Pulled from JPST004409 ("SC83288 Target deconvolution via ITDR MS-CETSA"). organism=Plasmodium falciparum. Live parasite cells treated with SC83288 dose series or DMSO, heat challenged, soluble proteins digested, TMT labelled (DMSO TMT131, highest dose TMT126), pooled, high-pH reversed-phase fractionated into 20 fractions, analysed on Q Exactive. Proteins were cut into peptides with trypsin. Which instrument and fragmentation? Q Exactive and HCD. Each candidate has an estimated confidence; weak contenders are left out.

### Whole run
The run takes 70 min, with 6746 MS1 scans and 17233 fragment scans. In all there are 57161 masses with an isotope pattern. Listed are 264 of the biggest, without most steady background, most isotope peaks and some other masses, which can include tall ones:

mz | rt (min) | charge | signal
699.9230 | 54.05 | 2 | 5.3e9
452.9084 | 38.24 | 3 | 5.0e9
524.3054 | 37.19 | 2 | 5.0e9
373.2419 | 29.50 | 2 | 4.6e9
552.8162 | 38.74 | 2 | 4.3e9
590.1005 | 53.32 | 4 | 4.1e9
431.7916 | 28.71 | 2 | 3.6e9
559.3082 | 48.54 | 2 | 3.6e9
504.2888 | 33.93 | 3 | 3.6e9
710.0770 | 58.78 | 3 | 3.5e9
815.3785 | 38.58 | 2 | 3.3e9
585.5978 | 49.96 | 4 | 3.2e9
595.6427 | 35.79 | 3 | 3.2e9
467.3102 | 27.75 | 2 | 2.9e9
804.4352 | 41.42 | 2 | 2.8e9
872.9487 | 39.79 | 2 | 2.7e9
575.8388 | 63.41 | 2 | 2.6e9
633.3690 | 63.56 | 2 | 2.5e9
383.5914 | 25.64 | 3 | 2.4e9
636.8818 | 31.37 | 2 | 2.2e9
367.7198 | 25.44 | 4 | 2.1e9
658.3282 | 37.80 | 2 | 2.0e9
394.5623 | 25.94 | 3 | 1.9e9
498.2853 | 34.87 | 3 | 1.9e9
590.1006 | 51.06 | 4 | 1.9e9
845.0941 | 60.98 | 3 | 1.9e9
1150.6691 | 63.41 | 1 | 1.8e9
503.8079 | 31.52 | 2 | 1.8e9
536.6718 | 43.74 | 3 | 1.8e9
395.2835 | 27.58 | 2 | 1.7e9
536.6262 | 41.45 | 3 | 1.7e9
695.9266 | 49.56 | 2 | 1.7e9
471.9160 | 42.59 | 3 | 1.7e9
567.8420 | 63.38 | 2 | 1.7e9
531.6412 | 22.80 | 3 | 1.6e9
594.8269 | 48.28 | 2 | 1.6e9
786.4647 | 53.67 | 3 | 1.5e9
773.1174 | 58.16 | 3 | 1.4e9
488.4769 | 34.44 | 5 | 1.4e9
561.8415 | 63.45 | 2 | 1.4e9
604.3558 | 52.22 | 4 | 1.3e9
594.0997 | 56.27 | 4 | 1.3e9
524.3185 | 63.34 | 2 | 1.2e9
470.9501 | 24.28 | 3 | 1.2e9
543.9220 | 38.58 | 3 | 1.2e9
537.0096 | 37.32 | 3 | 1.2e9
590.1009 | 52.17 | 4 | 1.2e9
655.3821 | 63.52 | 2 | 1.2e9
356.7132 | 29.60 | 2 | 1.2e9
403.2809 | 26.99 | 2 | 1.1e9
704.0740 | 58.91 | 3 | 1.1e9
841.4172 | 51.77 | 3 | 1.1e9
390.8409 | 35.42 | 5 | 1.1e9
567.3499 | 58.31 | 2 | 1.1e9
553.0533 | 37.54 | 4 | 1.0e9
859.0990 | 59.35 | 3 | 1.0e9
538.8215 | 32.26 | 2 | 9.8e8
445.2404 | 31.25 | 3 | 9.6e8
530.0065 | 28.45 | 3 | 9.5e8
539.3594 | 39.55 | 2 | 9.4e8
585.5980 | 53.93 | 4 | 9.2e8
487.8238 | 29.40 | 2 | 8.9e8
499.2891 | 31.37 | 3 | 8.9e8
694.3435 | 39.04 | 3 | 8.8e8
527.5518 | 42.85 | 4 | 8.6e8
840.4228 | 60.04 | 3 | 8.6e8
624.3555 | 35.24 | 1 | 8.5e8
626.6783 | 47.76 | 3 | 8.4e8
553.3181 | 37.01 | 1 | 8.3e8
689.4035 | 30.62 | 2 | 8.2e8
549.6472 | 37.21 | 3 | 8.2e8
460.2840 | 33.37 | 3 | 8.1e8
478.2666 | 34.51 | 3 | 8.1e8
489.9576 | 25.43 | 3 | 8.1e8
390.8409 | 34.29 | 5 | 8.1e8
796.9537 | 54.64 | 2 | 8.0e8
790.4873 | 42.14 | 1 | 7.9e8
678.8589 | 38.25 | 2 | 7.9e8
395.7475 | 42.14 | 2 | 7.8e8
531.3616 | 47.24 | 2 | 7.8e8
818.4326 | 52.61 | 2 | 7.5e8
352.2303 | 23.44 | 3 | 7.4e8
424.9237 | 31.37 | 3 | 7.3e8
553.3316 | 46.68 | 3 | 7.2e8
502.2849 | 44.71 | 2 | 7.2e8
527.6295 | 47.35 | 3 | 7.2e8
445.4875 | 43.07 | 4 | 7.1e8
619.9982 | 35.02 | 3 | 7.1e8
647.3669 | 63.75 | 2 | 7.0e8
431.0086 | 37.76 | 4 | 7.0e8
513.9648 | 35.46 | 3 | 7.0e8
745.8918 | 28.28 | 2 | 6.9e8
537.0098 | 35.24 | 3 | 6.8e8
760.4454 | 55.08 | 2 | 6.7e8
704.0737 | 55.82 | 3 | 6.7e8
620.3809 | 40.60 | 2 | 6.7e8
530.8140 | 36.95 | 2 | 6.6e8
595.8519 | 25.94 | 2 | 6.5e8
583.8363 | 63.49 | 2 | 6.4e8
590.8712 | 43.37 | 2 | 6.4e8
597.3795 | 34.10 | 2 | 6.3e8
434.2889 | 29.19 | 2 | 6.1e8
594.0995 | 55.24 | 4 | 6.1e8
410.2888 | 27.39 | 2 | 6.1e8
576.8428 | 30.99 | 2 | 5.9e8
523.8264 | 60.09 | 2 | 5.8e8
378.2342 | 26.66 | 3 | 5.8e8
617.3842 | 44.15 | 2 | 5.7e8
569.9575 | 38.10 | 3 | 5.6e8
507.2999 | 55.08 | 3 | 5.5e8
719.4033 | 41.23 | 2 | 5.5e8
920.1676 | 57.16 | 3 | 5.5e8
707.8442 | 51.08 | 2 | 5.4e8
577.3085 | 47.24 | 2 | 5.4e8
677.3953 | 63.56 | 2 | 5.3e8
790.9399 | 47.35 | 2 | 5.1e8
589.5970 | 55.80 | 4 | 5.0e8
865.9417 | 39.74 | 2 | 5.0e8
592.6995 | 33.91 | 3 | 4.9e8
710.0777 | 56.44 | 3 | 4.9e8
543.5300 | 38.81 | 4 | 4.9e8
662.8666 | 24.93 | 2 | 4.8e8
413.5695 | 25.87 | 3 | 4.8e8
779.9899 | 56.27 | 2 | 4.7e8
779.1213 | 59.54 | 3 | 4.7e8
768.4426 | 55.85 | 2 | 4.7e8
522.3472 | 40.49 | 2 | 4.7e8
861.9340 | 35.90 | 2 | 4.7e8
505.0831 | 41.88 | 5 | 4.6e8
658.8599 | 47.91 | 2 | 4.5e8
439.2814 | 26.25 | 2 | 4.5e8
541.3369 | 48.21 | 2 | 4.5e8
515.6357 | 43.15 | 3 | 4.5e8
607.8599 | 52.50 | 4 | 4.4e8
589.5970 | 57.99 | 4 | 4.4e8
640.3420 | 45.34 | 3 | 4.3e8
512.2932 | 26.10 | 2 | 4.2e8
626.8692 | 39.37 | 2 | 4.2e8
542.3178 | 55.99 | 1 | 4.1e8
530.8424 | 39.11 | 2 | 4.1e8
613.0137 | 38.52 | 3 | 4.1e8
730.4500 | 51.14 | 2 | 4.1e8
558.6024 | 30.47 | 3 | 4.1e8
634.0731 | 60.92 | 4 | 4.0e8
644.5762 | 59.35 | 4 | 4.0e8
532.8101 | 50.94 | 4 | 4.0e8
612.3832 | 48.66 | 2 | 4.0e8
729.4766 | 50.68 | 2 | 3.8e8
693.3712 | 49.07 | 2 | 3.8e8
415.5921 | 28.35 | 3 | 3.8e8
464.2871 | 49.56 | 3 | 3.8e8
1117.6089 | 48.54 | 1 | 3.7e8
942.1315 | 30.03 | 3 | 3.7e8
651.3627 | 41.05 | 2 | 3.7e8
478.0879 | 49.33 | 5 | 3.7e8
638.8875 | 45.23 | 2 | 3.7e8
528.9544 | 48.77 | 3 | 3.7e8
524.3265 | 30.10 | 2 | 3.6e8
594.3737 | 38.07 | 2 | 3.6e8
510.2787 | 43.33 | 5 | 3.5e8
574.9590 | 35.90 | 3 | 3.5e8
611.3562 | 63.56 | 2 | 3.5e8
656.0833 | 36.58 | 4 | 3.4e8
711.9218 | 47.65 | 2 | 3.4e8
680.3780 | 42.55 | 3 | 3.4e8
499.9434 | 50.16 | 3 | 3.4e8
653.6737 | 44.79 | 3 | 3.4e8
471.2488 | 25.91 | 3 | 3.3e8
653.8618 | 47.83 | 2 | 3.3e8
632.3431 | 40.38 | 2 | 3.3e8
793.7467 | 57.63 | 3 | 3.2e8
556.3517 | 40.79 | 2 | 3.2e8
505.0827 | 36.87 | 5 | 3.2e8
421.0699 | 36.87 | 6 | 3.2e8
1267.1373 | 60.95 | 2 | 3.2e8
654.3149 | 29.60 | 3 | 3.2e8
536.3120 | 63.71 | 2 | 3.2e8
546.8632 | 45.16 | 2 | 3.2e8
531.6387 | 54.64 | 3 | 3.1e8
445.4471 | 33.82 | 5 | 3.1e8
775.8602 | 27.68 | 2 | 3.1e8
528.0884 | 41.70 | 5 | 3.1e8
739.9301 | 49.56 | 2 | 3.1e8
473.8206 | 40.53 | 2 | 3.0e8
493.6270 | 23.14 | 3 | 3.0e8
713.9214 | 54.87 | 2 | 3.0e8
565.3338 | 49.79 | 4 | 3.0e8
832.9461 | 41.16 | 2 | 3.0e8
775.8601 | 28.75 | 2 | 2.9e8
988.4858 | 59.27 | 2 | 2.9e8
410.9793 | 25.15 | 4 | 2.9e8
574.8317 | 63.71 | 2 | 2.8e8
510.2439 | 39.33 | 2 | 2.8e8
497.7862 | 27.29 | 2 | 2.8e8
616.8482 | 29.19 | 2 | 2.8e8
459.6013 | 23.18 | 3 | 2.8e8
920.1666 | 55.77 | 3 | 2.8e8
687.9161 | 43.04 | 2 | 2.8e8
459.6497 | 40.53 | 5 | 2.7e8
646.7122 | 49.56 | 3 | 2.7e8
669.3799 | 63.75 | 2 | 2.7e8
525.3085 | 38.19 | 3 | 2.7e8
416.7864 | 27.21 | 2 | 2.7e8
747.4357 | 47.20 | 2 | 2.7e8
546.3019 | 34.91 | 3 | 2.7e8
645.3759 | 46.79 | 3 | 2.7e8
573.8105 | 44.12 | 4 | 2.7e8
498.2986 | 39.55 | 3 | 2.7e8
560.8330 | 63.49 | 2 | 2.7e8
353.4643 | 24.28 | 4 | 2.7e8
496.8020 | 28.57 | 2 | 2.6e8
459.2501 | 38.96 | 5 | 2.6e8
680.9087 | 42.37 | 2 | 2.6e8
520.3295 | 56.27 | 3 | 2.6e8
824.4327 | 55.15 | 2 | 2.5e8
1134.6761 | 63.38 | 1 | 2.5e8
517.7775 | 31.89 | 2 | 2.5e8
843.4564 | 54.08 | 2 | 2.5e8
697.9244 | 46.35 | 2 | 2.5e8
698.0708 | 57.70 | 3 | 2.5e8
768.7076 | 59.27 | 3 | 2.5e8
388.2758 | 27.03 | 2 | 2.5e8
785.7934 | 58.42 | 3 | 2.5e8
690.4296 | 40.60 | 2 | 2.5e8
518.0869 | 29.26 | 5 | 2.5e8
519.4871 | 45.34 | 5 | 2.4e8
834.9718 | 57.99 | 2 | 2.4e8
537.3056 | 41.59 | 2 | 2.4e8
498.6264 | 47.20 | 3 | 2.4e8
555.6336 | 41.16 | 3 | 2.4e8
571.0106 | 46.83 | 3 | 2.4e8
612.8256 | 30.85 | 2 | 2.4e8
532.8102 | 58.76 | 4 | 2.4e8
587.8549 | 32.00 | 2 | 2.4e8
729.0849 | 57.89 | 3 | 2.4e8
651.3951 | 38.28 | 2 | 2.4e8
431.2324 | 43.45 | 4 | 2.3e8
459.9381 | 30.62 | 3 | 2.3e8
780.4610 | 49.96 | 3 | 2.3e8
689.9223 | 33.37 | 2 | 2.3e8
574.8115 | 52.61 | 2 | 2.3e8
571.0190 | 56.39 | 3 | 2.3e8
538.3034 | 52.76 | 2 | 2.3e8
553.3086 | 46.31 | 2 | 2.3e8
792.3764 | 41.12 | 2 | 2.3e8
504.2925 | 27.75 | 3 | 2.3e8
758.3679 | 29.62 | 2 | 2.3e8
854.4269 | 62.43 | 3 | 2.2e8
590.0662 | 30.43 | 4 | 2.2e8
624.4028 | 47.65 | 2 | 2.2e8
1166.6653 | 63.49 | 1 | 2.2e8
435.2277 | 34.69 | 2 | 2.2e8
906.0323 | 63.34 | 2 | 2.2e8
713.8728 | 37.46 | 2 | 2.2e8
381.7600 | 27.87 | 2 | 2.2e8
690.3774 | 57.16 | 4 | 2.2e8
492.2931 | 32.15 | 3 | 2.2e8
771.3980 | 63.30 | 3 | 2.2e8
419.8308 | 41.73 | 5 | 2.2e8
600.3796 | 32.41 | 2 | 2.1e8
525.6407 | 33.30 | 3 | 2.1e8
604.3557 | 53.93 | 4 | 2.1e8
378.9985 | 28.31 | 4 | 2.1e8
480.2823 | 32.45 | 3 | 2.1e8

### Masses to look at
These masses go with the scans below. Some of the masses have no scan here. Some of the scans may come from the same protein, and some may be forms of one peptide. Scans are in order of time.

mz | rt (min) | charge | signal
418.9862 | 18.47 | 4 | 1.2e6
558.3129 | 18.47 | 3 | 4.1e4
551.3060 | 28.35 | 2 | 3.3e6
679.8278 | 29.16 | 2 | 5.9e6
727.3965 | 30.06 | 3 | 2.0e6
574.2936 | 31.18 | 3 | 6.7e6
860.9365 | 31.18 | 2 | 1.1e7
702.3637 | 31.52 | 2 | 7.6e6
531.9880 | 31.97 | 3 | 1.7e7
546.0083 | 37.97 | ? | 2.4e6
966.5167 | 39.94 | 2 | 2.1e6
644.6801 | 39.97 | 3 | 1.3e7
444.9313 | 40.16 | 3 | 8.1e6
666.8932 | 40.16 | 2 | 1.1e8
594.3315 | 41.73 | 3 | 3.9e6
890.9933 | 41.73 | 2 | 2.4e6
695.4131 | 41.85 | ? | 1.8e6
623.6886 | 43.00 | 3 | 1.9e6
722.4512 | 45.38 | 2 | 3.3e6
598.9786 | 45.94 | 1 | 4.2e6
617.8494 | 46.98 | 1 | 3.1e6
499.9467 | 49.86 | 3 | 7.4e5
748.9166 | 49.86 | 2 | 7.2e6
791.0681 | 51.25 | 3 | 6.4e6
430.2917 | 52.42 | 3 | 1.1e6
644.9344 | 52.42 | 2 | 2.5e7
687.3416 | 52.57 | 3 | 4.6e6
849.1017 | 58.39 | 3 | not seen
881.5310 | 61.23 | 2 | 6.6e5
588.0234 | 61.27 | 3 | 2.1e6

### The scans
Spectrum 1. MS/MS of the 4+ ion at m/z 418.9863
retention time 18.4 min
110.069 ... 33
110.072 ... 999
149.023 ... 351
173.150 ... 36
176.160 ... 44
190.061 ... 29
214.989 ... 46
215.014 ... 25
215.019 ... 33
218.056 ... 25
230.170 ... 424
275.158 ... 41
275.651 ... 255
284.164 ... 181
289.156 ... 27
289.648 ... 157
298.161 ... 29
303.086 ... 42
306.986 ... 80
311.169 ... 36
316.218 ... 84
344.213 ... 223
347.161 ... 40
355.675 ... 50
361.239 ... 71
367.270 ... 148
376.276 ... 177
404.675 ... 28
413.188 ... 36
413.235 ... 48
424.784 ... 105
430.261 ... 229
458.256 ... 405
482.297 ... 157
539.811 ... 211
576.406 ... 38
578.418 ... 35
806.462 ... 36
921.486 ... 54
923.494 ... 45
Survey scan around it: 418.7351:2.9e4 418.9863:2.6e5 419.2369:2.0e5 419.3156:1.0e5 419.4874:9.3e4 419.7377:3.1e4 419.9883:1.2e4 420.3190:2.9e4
Best match: [TMT6plex]-NNHDDDK[TMT6plex]K[TMT6plex] (high, 98%)
From: Rhoptry-associated leucine zipper-like protein 1 (ralp1, A0A193PDH1)
Ion assignments:
ion	m/z
Imm-H	110.072
cleaved tag	230.170
b3-H2O 2+	289.156
b3-NH3 2+	289.648
b3 2+	298.161
a1	316.218
b1	344.213
b4-NH3 2+	347.161
b4 2+	355.675
y2 2+	367.270
y1	376.276
b5-NH3 2+	404.675
b5 2+	413.188
y3 2+	424.784
a2	430.261
b2	458.256
y4 2+	482.297
y5 2+	539.811

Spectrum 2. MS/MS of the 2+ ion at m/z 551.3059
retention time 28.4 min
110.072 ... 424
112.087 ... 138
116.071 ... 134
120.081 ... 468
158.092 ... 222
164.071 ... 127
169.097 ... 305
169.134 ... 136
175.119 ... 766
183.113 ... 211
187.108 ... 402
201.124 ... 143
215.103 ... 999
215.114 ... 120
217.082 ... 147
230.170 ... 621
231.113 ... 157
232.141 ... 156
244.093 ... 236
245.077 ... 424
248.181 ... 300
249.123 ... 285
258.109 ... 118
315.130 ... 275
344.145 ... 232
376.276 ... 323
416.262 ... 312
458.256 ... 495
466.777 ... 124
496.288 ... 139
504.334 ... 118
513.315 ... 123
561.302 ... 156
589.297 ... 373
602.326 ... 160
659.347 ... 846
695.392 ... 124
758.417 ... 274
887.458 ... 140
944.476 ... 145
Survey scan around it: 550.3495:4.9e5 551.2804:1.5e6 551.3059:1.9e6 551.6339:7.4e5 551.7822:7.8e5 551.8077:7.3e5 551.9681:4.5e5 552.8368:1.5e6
Best match: [TMT6plex]-NNMPLQR (fairly high, 90%)
From: Rhoptry-associated leucine zipper-like protein 1 (ralp1, A0A193PDH1)
Ion assignments:
ion	m/z
Imm-R-NH3	112.087
y1-NH3	158.092
y1	175.119
cleaved tag	230.170
y3	416.262
b2	458.256
y4-NH3	496.288
y4	513.315
a3	561.302
b3	589.297

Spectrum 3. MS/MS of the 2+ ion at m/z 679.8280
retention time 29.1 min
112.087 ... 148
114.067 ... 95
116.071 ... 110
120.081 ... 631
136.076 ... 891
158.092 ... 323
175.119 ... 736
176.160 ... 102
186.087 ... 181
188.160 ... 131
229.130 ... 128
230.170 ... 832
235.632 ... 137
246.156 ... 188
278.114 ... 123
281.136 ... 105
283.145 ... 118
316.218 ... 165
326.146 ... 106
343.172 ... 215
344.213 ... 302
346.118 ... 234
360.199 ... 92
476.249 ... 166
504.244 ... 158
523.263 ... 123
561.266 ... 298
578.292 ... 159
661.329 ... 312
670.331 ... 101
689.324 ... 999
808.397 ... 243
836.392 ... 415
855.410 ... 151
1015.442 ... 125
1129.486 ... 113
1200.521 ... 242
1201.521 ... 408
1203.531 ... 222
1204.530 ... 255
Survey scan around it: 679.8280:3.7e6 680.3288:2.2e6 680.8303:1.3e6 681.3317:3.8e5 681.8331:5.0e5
Best match: [TMT6plex]-NC[Carbamidomethyl]GQFYNAR (high, 99%)
From: Transcription initiation factor IIA subunit 1, putative (PF3D7_0716400, A0A143ZY73)
Ion assignments:
ion	m/z
Imm-R-NH3	112.087
Imm-F	120.081
Imm-Y	136.076
y1-NH3	158.092
y1	175.119
int. GQ	186.087
y2-NH3	229.130
cleaved tag	230.170
y2	246.156
int. YN	278.114
a1	316.218
y3-NH3	343.172
b1	344.213
int. C[Carbamidomethyl]GQ	346.118
y3	360.199
a2	476.249
b2	504.244
y4	523.263
b3	561.266
a4	661.329
y5	670.331
b4	689.324
a5	808.397
b5	836.392
y7	855.410
y8	1015.442

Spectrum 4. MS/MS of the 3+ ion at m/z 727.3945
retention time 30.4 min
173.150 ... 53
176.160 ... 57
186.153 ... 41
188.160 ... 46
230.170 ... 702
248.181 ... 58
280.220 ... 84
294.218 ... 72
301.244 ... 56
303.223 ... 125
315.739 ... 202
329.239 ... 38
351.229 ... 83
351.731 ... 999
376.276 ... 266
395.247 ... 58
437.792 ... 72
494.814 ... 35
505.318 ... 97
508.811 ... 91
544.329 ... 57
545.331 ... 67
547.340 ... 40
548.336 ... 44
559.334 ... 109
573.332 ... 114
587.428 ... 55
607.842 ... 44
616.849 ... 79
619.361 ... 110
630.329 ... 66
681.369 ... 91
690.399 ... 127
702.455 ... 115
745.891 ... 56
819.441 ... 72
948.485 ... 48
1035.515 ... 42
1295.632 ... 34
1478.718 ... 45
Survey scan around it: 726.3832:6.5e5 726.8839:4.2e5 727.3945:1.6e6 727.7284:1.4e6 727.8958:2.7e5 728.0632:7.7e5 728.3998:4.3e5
Best match: [TMT6plex]-K[TMT6plex]N[Deamidated]SLNESEEANEK[TMT6plex] (high, 99%)
From: GrpE protein homolog (grpE, A9J0F3)
Ion assignments:
ion	m/z
cleaved tag	230.170
b1 2+	294.218
b2 2+	351.731
y1	376.276
b3 2+	395.247
y2	505.318
b5 2+	508.811
b6 2+	573.332
b1	587.428
b7-H2O 2+	607.842
b7 2+	616.849
y3	619.361
b8 2+	681.369
y4	690.399
b2	702.455
b9 2+	745.891
y5	819.441
y6	948.485
y7	1035.515
y11	1478.718

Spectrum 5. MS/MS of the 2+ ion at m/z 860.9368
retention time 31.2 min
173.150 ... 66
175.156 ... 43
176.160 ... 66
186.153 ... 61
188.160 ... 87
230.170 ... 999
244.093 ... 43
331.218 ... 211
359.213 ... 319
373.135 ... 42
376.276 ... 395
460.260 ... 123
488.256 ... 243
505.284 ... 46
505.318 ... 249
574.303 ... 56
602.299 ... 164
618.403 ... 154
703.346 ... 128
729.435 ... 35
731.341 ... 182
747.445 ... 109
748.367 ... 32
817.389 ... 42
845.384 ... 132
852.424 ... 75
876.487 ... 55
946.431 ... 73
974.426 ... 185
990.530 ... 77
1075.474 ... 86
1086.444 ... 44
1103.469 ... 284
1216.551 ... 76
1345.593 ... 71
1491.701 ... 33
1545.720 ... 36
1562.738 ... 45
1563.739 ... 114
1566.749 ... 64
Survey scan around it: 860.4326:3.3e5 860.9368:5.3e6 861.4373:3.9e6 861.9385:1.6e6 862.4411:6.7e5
Best match: [TMT6plex]-EENENEEIEK[TMT6plex] (high, 99%)
From: Rhoptry-associated leucine zipper-like protein 1 (ralp1, A0A193PDH1)
Ion assignments:
ion	m/z
cleaved tag	230.170
int. EN	244.093
a1	331.218
b1	359.213
int. ENE	373.135
y1	376.276
a2	460.260
b2	488.256
y2	505.318
a3	574.303
b3	602.299
y3	618.403
a4	703.346
y4-H2O	729.435
b4	731.341
y4	747.445
a5	817.389
b5	845.384
precursor-NH3 2+	852.424
y5	876.487
a6	946.431
b6	974.426
y6	990.530
a7	1075.474
b7-NH3	1086.444
b7	1103.469
b8	1216.551
b9	1345.593

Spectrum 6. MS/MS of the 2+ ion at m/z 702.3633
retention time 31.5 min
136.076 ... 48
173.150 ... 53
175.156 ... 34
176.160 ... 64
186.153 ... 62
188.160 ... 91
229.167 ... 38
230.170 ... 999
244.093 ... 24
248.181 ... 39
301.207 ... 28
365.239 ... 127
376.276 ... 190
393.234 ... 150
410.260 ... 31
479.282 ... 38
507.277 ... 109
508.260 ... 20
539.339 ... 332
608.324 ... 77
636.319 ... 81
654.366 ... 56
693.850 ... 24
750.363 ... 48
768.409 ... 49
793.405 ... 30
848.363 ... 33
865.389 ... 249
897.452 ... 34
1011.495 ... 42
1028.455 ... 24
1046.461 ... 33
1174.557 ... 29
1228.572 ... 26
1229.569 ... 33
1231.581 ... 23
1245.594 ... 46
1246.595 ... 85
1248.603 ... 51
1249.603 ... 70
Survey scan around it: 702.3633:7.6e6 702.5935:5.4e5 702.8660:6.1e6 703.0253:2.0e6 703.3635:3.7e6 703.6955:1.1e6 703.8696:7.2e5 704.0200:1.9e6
Best match: [TMT6plex]-YNENDYK[TMT6plex] (fairly high, 95%)
From: Rhoptry-associated leucine zipper-like protein 1 (ralp1, A0A193PDH1)
Ion assignments:
ion	m/z
Imm-Y	136.076
cleaved tag	230.170
int. NE	244.093
a1	365.239
y1	376.276
b1	393.234
a2	479.282
b2	507.277
y2	539.339
a3	608.324
b3	636.319
y3	654.366
precursor-NH3 2+	693.850
b4	750.363
y4	768.409
b5-NH3	848.363
b5	865.389
y5	897.452
y6	1011.495
b6	1028.455

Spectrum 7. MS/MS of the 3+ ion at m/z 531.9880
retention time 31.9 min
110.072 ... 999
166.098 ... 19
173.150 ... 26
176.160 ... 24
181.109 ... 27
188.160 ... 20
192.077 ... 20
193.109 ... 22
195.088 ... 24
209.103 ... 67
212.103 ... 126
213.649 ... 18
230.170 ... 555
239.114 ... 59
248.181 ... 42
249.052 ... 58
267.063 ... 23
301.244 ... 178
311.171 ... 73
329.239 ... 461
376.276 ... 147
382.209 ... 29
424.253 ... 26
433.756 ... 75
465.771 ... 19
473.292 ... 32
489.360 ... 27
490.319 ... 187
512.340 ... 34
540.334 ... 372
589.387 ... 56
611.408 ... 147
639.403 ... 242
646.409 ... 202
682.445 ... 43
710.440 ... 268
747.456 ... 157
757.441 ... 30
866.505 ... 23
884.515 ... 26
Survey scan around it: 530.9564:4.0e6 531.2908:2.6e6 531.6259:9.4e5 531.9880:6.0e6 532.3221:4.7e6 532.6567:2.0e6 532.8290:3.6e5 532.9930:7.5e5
Best match: [TMT6plex]-VPNVAHTGVNK[TMT6plex] (high, 99%)
From: Rhoptry-associated leucine zipper-like protein 1 (ralp1, A0A193PDH1)
Ion assignments:
ion	m/z
Imm-H	110.072
int. AH-CO	181.109
int. AH	209.103
int. PN	212.103
cleaved tag	230.170
int. HT	239.114
a1	301.244
int. PNV	311.171
b1	329.239
y1	376.276
int. PNVA	382.209
b6 2+	424.253
y6-H2O 2+	433.756
b7-H2O 2+	465.771
y2-NH3	473.292
y2	490.319
a3	512.340
b3	540.334
y3	589.387
a4	611.408
b4	639.403
y4	646.409
a5	682.445
b5	710.440
y5	747.456
y6-H2O	866.505
y6	884.515

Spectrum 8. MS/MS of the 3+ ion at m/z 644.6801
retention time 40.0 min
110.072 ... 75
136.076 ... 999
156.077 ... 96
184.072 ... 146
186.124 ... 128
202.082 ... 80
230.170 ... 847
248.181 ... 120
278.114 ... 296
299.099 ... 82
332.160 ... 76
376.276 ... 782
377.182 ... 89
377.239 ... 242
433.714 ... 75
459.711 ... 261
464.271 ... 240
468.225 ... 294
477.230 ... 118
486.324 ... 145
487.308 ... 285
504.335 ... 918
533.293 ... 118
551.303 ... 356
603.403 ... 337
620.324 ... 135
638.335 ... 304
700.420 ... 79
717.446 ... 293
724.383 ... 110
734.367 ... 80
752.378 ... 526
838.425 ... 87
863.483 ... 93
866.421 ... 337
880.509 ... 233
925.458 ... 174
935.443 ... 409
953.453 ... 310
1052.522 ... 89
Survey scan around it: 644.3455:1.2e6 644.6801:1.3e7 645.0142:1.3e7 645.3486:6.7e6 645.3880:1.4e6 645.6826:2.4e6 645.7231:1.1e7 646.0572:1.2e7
Best match: [TMT6plex]-FSSSNNSVYNVQK[TMT6plex] (high, 99%)
From: Merozoite surface protein 1 (MSP1, Q8I0U8)
Ion assignments:
ion	m/z
Imm-Y	136.076
int. SN-H2O	184.072
int. SN	202.082
cleaved tag	230.170
int. YN	278.114
y1	376.276
int. VYN	377.182
b1	377.239
b2	464.271
y2-H2O	486.324
y2-NH3	487.308
y2	504.335
b3-H2O	533.293
b3	551.303
y3	603.403
b4-H2O	620.324
b4	638.335
y4-NH3	700.420
y4	717.446
a5	724.383
b5-H2O	734.367
b5	752.378
a6	838.425
y5-NH3	863.483
b6	866.421
y5	880.509
a7	925.458
b7-H2O	935.443
b7	953.453
b8	1052.522

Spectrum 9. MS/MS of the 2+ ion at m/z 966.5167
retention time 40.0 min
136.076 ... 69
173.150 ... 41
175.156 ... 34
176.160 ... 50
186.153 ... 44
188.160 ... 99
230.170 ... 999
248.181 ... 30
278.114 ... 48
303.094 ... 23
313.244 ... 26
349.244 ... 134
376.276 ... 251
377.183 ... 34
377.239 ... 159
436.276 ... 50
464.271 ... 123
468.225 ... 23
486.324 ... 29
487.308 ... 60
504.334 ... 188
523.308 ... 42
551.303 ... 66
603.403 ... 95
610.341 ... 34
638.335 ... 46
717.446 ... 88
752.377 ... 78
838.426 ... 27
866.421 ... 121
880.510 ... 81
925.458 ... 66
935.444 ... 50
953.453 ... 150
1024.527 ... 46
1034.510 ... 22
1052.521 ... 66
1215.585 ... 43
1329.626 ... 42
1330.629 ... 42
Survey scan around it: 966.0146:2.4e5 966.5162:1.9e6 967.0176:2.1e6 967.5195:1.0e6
Same neutral mass as scan 8, in a different charge state and at about the same time. Recurring here: that scan's b6, b7, b8, y1, y2, y3, y4 and y5.
Best match: [TMT6plex]-FSSSNNSVYNVQK[TMT6plex] (high, 99%)
From: Merozoite surface protein 1 (MSP1, Q8I0U8)
Ion assignments:
ion	m/z
Imm-Y	136.076
cleaved tag	230.170
int. YN	278.114
a1	349.244
y1	376.276
int. VYN	377.183
b1	377.239
a2	436.276
b2	464.271
y2-H2O	486.324
y2-NH3	487.308
y2	504.334
a3	523.308
b3	551.303
y3	603.403
a4	610.341
b4	638.335
y4	717.446
b5	752.377
a6	838.426
b6	866.421
y5	880.510
a7	925.458
b7-H2O	935.444
b7	953.453
a8	1024.527
b8-H2O	1034.510
b8	1052.521
b9	1215.585
b10	1329.626
b10 13C	1330.629

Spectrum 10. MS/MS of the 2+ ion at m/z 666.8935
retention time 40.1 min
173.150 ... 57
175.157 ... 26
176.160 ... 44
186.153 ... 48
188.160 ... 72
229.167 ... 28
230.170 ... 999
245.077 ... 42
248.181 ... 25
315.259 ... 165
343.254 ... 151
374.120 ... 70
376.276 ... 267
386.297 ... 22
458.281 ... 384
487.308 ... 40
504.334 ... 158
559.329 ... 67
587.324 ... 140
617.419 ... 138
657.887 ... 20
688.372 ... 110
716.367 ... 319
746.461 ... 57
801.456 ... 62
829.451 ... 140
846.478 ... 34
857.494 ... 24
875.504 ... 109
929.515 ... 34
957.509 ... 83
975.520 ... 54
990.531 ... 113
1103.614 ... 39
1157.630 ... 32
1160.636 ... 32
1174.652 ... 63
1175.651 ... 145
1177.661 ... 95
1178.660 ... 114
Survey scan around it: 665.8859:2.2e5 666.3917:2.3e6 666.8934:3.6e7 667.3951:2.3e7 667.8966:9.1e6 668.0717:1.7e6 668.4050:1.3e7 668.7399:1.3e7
Best match: [TMT6plex]-IDEELQK[TMT6plex] (high, 99%)
From: Plasmodium falciparum (FCR3) (Q25731)
Ion assignments:
ion	m/z
cleaved tag	230.170
int. DE	245.077
a1	315.259
b1	343.254
int. DEE	374.120
y1	376.276
b2	458.281
y2-NH3	487.308
y2	504.334
a3	559.329
b3	587.324
y3	617.419
precursor-H2O 2+	657.887
a4	688.372
b4	716.367
y4	746.461
a5	801.456
b5	829.451
y5-H2O	857.494
y5	875.504
a6	929.515
b6	957.509
y6	990.531

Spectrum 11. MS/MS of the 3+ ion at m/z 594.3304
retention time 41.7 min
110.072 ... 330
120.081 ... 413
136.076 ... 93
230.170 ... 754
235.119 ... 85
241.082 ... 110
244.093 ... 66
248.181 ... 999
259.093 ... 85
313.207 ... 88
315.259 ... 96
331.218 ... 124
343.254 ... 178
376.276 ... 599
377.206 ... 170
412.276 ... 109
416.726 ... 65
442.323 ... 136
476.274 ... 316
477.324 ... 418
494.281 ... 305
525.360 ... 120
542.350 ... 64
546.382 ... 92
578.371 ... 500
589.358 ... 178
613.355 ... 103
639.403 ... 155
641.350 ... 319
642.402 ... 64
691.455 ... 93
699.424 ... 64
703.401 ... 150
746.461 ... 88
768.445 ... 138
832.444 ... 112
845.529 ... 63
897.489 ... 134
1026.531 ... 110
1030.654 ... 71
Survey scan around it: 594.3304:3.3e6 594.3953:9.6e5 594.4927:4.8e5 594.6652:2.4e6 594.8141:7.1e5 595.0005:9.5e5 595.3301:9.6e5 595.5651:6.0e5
Best match: [TMT6plex]-M[Oxidation]VLNEEEITTK[TMT6plex] (high, 99%)
From: Merozoite surface protein 1 (MSP1, Q8I0U8)
Ion assignments:
ion	m/z
cleaved tag	230.170
y1	376.276
b1	377.206
b2-CH4SO	412.276
b2	476.274
y2	477.324
b3-CH4SO	525.360
y3	578.371
b3	589.358
b4-CH4SO	639.403
y4	691.455
b4	703.401
b5-CH4SO	768.445
b5	832.444
b6-CH4SO	897.489
b7-CH4SO	1026.531

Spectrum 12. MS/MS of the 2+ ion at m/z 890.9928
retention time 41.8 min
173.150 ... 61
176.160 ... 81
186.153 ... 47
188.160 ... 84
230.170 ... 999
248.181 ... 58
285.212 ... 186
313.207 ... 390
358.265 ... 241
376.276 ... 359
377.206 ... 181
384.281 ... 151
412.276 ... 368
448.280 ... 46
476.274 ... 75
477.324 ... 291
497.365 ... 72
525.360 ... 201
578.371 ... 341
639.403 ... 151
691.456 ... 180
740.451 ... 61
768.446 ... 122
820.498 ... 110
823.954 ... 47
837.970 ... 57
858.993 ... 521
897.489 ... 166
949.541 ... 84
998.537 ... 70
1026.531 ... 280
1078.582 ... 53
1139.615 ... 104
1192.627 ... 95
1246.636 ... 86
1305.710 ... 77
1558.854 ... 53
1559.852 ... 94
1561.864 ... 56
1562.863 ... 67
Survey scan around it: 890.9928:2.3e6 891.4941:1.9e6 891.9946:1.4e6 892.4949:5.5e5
The same neutral mass as scan 11, at another charge and at about the same time. Shared peaks include scan 11's b1, b2, y1, y2, y3 and y4.
Best match: [TMT6plex]-M[Oxidation]VLNEEEITTK[TMT6plex] (high, 99%)
From: Merozoite surface protein 1 (MSP1, Q8I0U8)
Ion assignments:
ion	m/z
cleaved tag	230.170
y1-H2O	358.265
y1	376.276
b1	377.206
b2-CH4SO	412.276
a2	448.280
b2	476.274
y2	477.324
b3-CH4SO	525.360
y3	578.371
b4-CH4SO	639.403
y4	691.456
b5-CH4SO	768.446
y5	820.498
precursor-CH4SO 2+	858.993
b6-CH4SO	897.489
y6	949.541
b7-CH4SO	1026.531
y7	1078.582
b8-CH4SO	1139.615
y8	1192.627
y9	1305.710

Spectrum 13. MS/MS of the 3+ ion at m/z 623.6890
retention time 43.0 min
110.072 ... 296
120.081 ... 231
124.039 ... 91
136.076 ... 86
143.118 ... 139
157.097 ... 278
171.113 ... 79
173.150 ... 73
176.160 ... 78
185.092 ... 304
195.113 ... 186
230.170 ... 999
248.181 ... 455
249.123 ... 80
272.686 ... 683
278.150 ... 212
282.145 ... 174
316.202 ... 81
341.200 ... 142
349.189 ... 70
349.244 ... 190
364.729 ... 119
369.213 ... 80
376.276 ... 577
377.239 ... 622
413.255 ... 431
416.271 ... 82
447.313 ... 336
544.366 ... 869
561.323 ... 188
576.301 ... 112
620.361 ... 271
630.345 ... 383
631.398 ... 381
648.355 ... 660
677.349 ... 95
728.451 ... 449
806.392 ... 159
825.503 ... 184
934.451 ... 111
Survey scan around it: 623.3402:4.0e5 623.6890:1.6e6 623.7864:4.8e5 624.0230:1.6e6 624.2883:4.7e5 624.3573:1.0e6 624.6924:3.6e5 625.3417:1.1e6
Best match: [TMT6plex]-FPSSPPTTPPSPAK[TMT6plex] (high, 99%)
From: Merozoite surface protein 1 (MSP1, Q8I0U8)
Ion assignments:
ion	m/z
Imm-F	120.081
int. PS-CO	157.097
int. PS	185.092
int. PP	195.113
cleaved tag	230.170
y3 2+	272.686
int. SPP	282.145
y4 2+	316.202
a1	349.244
y5 2+	364.729
y1	376.276
b1	377.239
y6 2+	413.255
y2	447.313
y3	544.366
b3	561.323
a4	620.361
b4-H2O	630.345
y4	631.398
b4	648.355
y5	728.451
y6	825.503

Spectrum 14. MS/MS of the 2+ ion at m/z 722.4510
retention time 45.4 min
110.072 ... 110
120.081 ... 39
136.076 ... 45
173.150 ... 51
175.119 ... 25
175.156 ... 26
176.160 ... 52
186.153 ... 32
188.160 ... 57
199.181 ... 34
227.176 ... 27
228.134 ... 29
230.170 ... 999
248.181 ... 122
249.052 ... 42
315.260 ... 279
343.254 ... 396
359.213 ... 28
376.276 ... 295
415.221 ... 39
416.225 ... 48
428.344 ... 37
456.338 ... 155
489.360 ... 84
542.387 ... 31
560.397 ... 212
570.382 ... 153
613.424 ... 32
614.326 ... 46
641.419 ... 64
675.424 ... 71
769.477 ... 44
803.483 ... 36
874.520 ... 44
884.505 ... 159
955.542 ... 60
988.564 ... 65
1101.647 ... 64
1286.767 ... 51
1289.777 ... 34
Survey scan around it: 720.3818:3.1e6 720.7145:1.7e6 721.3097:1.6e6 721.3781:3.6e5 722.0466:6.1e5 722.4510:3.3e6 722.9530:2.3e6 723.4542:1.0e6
Best match: [TMT6plex]-IINAQDALK[TMT6plex] (high, 99%)
From: Enoyl-CoA hydratase, putative (PF3D7_1425200, Q8ILL1)
Ion assignments:
ion	m/z
int. IN	228.134
cleaved tag	230.170
a1	315.260
b1	343.254
y1	376.276
a2	428.344
b2	456.338
y2	489.360
a3	542.387
y3	560.397
b3	570.382
a4	613.424
b4	641.419
y4	675.424
b5	769.477
y5	803.483
y6	874.520
b6	884.505
b7	955.542
y7	988.564
y8	1101.647

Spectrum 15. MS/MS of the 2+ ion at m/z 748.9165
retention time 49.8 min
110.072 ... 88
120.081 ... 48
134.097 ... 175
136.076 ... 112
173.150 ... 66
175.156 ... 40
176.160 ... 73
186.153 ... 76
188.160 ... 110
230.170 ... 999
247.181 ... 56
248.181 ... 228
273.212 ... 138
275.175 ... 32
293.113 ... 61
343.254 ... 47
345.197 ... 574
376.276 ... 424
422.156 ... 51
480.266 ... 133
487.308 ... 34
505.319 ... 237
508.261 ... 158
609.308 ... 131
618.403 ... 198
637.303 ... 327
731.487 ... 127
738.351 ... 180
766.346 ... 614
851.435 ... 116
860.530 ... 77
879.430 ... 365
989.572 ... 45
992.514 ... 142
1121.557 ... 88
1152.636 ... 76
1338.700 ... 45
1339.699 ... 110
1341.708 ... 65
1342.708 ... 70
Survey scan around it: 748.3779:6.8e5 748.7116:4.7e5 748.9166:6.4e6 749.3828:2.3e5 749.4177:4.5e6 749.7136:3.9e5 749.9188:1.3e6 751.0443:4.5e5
Best match: [TMT6plex]-DYEELLEK[TMT6plex] (high, 99%)
From: Merozoite surface protein 1 (MSP1, Q8I0U8)
Ion assignments:
ion	m/z
Imm-Y	136.076
cleaved tag	230.170
int. YE	293.113
b1	345.197
y1	376.276
int. YEE	422.156
a2	480.266
y2-H2O	487.308
y2	505.319
b2	508.261
a3	609.308
y3	618.403
b3	637.303
y4	731.487
a4	738.351
b4	766.346
a5	851.435
y5	860.530
b5	879.430
y6	989.572
b6	992.514
b7	1121.557
y7	1152.636

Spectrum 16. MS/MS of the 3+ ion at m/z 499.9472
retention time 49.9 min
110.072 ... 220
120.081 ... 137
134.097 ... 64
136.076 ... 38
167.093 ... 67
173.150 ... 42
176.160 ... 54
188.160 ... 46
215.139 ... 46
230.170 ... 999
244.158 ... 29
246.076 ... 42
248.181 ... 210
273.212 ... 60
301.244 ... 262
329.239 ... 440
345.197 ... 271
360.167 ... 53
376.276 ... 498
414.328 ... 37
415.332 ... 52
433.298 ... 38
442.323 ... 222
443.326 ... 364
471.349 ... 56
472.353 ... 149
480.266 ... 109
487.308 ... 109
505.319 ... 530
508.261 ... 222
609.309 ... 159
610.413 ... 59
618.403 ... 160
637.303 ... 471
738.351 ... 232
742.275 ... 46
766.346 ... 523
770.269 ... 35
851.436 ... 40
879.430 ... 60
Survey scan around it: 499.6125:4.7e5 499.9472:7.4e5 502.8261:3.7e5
Best match: [TMT6plex]-DYEELLEK[TMT6plex] isolated at M+1 (high, 99%)
From: Merozoite surface protein 1 (MSP1, Q8I0U8)
Ion assignments:
ion	m/z
Imm-Y	136.076
cleaved tag	230.170
y2-H2O 2+	244.158
b1	345.197
y1	376.276
a2	480.266
y2-H2O	487.308
y2	505.319
b2	508.261
a3	609.309
y3	618.403
b3	637.303
a4	738.351
b4	766.346
a5	851.436
b5	879.430

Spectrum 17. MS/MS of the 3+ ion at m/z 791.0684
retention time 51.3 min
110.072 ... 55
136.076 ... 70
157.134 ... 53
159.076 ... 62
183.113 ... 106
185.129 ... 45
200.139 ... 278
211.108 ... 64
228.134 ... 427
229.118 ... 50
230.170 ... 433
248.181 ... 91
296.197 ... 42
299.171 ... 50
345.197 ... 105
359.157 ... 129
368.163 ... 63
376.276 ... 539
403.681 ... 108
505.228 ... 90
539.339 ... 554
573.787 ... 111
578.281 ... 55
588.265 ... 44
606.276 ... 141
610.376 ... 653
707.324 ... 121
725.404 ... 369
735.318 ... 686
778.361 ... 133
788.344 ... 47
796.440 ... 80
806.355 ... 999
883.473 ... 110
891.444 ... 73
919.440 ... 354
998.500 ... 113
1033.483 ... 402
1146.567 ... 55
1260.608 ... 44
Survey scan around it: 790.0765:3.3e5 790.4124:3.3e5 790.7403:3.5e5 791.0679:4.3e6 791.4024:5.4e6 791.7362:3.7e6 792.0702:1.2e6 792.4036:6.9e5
Best match: [TMT6plex]-DC[Carbamidomethyl]TEALNLNIDSAN[Deamidated]AYK[TMT6plex] (high, 99%)
From: Hsc70-interacting protein (PF3D7_0527500, Q8I3J0)
Ion assignments:
ion	m/z
Imm-Y	136.076
int. AL-CO	157.134
int. SA	159.076
int. AL	185.129
int. LN-CO	200.139
int. LN	228.134
int. ID	229.118
cleaved tag	230.170
int. ALN	299.171
b1	345.197
y1	376.276
b2	505.228
y2	539.339
a3	578.281
b3-H2O	588.265
b3	606.276
y3	610.376
a4	707.324
y4	725.404
b4	735.318
a5	778.361
b5-H2O	788.344
y5	796.440
b5	806.355
y6	883.473
a6	891.444
b6	919.440
y7	998.500
b7	1033.483
b8	1146.567
b9	1260.608

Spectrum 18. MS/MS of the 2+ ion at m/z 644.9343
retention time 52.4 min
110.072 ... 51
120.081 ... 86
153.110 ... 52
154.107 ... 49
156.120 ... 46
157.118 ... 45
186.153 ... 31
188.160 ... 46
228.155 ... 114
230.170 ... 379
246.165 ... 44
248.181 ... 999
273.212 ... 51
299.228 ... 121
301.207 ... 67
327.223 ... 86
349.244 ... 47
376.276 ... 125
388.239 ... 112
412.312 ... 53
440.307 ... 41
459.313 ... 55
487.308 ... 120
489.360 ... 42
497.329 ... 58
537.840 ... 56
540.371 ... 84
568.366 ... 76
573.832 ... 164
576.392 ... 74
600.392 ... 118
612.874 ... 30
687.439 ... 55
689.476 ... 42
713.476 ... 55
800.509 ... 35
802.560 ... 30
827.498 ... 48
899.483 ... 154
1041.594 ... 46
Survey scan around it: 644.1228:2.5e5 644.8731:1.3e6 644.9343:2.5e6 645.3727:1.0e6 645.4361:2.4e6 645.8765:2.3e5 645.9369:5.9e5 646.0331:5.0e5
Best match: [TMT6plex]-ASVLLSLK[TMT6plex] (high, 99%)
From: Hsc70-interacting protein (PF3D7_0527500, Q8I3J0)
Ion assignments:
ion	m/z
cleaved tag	230.170
a1	273.212
b1	301.207
y1	376.276
b2	388.239
a3	459.313
b3	487.308
y2	489.360
y3	576.392
b4	600.392
y4	689.476
b5	713.476
b6	800.509
y5	802.560

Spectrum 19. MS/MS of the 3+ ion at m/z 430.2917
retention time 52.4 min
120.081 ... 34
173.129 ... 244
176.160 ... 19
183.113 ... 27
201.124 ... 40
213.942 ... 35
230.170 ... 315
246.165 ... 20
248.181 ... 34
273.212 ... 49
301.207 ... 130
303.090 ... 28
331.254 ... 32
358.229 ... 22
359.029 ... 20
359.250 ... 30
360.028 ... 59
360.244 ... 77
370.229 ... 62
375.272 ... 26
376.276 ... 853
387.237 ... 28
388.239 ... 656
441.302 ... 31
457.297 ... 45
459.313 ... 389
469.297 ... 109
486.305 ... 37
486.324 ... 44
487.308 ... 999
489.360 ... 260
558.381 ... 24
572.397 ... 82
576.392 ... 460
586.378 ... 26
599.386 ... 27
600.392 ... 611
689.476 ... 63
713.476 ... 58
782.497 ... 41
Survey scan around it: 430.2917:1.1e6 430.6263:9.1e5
Same neutral mass as scan 18, at another charge and at about the same time. The peaks in common include scan 18's b2, b3, b4, b5, y1, y2, y3 and y4.
Best match: [TMT6plex]-ASVLLSLK[TMT6plex] (high, 99%)
From: Hsc70-interacting protein (PF3D7_0527500, Q8I3J0)
Ion assignments:
ion	m/z
int. LS-CO	173.129
int. LS-H2O	183.113
int. LS	201.124
cleaved tag	230.170
a1	273.212
b1	301.207
y1-NH3	359.250
a2	360.244
b2-H2O	370.229
y1	376.276
b2	388.239
a3	459.313
b3-H2O	469.297
y7-NH3 2+	486.324
b3	487.308
y2	489.360
y3-H2O	558.381
a4	572.397
y3	576.392
b4	600.392
y4	689.476
b5	713.476
b6-H2O	782.497

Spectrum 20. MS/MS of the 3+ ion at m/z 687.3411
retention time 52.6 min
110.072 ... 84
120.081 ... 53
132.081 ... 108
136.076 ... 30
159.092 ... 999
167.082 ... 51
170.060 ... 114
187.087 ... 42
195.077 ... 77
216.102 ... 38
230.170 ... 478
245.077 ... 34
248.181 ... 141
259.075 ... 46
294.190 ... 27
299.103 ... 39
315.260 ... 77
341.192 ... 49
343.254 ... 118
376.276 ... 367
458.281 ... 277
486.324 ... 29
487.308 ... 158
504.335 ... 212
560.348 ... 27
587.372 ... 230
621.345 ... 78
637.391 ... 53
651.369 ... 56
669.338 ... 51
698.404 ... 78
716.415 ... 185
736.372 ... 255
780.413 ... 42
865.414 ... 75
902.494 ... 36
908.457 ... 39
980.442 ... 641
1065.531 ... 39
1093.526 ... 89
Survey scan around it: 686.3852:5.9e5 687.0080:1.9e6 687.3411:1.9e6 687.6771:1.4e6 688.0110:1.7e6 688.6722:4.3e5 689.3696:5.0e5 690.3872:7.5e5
Best match: [TMT6plex]-IDYDEDLWEM[Oxidation]QK[TMT6plex] isolated at M+1 (high, 99%)
From: Hsc70-interacting protein (PF3D7_0527500, Q8I3J0)
Ion assignments:
ion	m/z
Imm-Y	136.076
Imm-W	159.092
cleaved tag	230.170
int. DE	245.077
a1	315.260
b1	343.254
y1	376.276
b2	458.281
y2-H2O	486.324
y2-NH3	487.308
y2	504.335
y3-CH4SO	587.372
b3	621.345
y3	651.369
y4-CH4SO	716.415
b4	736.372
y4	780.413
b5	865.414
y5-CH4SO	902.494
b6	980.442
a7	1065.531
b7	1093.526

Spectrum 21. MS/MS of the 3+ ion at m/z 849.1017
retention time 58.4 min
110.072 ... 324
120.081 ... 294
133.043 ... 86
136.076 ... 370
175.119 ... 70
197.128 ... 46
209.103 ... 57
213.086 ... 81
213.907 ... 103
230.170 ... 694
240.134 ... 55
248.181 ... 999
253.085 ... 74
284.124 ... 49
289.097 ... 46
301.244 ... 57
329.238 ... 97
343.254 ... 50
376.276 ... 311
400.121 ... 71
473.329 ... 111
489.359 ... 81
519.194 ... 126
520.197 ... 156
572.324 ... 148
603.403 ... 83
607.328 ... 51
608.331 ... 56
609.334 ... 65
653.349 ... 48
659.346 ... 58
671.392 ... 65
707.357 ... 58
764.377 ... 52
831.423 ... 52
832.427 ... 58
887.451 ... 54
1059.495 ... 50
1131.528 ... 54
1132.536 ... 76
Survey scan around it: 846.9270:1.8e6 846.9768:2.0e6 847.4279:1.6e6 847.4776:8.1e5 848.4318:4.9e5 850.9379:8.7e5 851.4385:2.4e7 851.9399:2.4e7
Best match: [TMT6plex]-LNDVC[Carbamidomethyl]ANDYC[Carbamidomethyl]QIPFNLK[TMT6plex] isolated at M+3 (high, 98%)
From: Merozoite surface protein 1 (MSP1, Q8I0U8)
Ion assignments:
ion	m/z
Imm-F	120.081
Imm-C(cam)	133.043
Imm-Y	136.076
cleaved tag	230.170
b1	343.254
y1	376.276
y2	489.359
b3	572.324
y3	603.403
b4	671.392
b5	831.423
b5 13C	832.427
b8	1131.528
b8 13C	1132.536

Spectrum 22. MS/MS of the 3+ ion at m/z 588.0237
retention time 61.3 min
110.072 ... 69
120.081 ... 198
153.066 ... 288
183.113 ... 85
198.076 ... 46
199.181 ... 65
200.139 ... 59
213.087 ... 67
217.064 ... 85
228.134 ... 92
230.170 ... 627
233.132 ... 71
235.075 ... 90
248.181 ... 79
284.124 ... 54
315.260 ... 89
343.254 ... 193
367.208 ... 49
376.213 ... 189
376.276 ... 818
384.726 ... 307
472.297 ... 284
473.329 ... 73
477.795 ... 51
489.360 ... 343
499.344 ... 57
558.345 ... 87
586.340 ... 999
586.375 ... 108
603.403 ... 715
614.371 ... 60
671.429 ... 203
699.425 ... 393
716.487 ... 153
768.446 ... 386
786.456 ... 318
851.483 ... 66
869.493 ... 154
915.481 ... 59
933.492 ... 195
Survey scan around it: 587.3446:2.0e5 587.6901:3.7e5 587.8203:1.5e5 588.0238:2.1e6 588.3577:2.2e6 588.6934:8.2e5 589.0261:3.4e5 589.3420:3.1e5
Best match: [TMT6plex]-IENISM[Oxidation]LINLK[TMT6plex] (high, 99%)
From: Leucine-rich repeat protein (PF3D7_1032800, C6S3E1)
Ion assignments:
ion	m/z
int. NI-CO	200.139
int. SM[Oxidation]-H2O	217.064
int. NI	228.134
cleaved tag	230.170
int. SM[Oxidation]	235.075
a1	315.260
b1	343.254
y1	376.276
b2	472.297
y2	489.360
a3	558.345
b3	586.340
y3-NH3	586.375
y3	603.403
a4	671.429
b4	699.425
y4	716.487
b5-H2O	768.446
b5	786.456
b6-CH4SO	869.493
b6-H2O	915.481
b6	933.492

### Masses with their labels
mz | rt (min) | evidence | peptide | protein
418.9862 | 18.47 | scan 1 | [TMT6plex]-NNHDDDK[TMT6plex]K[TMT6plex] | ralp1
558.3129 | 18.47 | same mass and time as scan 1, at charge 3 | [TMT6plex]-NNHDDDK[TMT6plex]K[TMT6plex] | ralp1
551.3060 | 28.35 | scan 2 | [TMT6plex]-NNMPLQR | ralp1
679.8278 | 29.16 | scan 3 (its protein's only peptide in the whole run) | [TMT6plex]-NC[Carbamidomethyl]GQFYNAR | Transcription initiation factor IIA subunit 1, putative (A0A143ZY73) (rests on one peptide)
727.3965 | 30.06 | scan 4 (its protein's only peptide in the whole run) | [TMT6plex]-K[TMT6plex]N[Deamidated]SLNESEEANEK[TMT6plex] | grpE (rests on one peptide)
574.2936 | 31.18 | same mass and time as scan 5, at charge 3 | [TMT6plex]-EENENEEIEK[TMT6plex] | ralp1
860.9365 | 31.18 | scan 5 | [TMT6plex]-EENENEEIEK[TMT6plex] | ralp1
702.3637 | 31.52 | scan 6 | [TMT6plex]-YNENDYK[TMT6plex] | ralp1
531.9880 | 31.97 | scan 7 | [TMT6plex]-VPNVAHTGVNK[TMT6plex] | ralp1
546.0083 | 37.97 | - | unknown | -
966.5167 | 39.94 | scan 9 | [TMT6plex]-FSSSNNSVYNVQK[TMT6plex] | MSP1
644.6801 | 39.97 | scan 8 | [TMT6plex]-FSSSNNSVYNVQK[TMT6plex] | MSP1
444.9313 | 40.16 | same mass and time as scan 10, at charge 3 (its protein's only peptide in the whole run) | [TMT6plex]-IDEELQK[TMT6plex] | Plasmodium falciparum (FCR3) (Q25731) (rests on one peptide)
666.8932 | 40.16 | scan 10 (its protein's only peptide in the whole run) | [TMT6plex]-IDEELQK[TMT6plex] | Plasmodium falciparum (FCR3) (Q25731) (rests on one peptide)
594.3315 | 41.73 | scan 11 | [TMT6plex]-M[Oxidation]VLNEEEITTK[TMT6plex] | MSP1
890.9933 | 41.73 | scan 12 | [TMT6plex]-M[Oxidation]VLNEEEITTK[TMT6plex] | MSP1
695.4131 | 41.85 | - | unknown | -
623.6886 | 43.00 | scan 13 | [TMT6plex]-FPSSPPTTPPSPAK[TMT6plex] | MSP1
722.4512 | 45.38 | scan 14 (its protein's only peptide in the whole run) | [TMT6plex]-IINAQDALK[TMT6plex] | Enoyl-CoA hydratase, putative (Q8ILL1) (rests on one peptide)
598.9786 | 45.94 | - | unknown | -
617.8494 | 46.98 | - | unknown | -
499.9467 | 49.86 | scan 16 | [TMT6plex]-DYEELLEK[TMT6plex] isolated at M+1 | MSP1
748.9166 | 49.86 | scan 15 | [TMT6plex]-DYEELLEK[TMT6plex] | MSP1
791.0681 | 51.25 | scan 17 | [TMT6plex]-DC[Carbamidomethyl]TEALNLNIDSAN[Deamidated]AYK[TMT6plex] | Hsc70-interacting protein (Q8I3J0)
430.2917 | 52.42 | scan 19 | [TMT6plex]-ASVLLSLK[TMT6plex] | Hsc70-interacting protein (Q8I3J0)
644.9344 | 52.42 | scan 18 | [TMT6plex]-ASVLLSLK[TMT6plex] | Hsc70-interacting protein (Q8I3J0)
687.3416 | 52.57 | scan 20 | [TMT6plex]-IDYDEDLWEM[Oxidation]QK[TMT6plex] isolated at M+1 | Hsc70-interacting protein (Q8I3J0)
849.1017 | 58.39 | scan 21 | [TMT6plex]-LNDVC[Carbamidomethyl]ANDYC[Carbamidomethyl]QIPFNLK[TMT6plex] isolated at M+3 | MSP1
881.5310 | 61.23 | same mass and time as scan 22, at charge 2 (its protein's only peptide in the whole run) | [TMT6plex]-IENISM[Oxidation]LINLK[TMT6plex] | Leucine-rich repeat protein (C6S3E1) (rests on one peptide)
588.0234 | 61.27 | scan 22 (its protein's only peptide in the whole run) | [TMT6plex]-IENISM[Oxidation]LINLK[TMT6plex] | Leucine-rich repeat protein (C6S3E1) (rests on one peptide)

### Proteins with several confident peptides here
- Scans 1, 2, 5, 6 and 7: 5 peptides of Rhoptry-associated leucine zipper-like protein 1 (ralp1, A0A193PDH1). These scans cover residues 31-37, 77-87, 99-108 and 274-288 of its 677 residues.
- Scans 8, 9, 11, 12, 13, 15, 16 and 21: 5 peptides of Merozoite surface protein 1 (MSP1, Q8I0U8). These scans cover residues 51-61, 207-223, 508-515, 551-563 and 1473-1486 of its 1720 residues.
- Scans 17, 18, 19 and 20: 3 peptides of Hsc70-interacting protein (PF3D7_0527500, Q8I3J0). These scans cover residues 171-178, 186-202 and 227-238 of its 458 residues.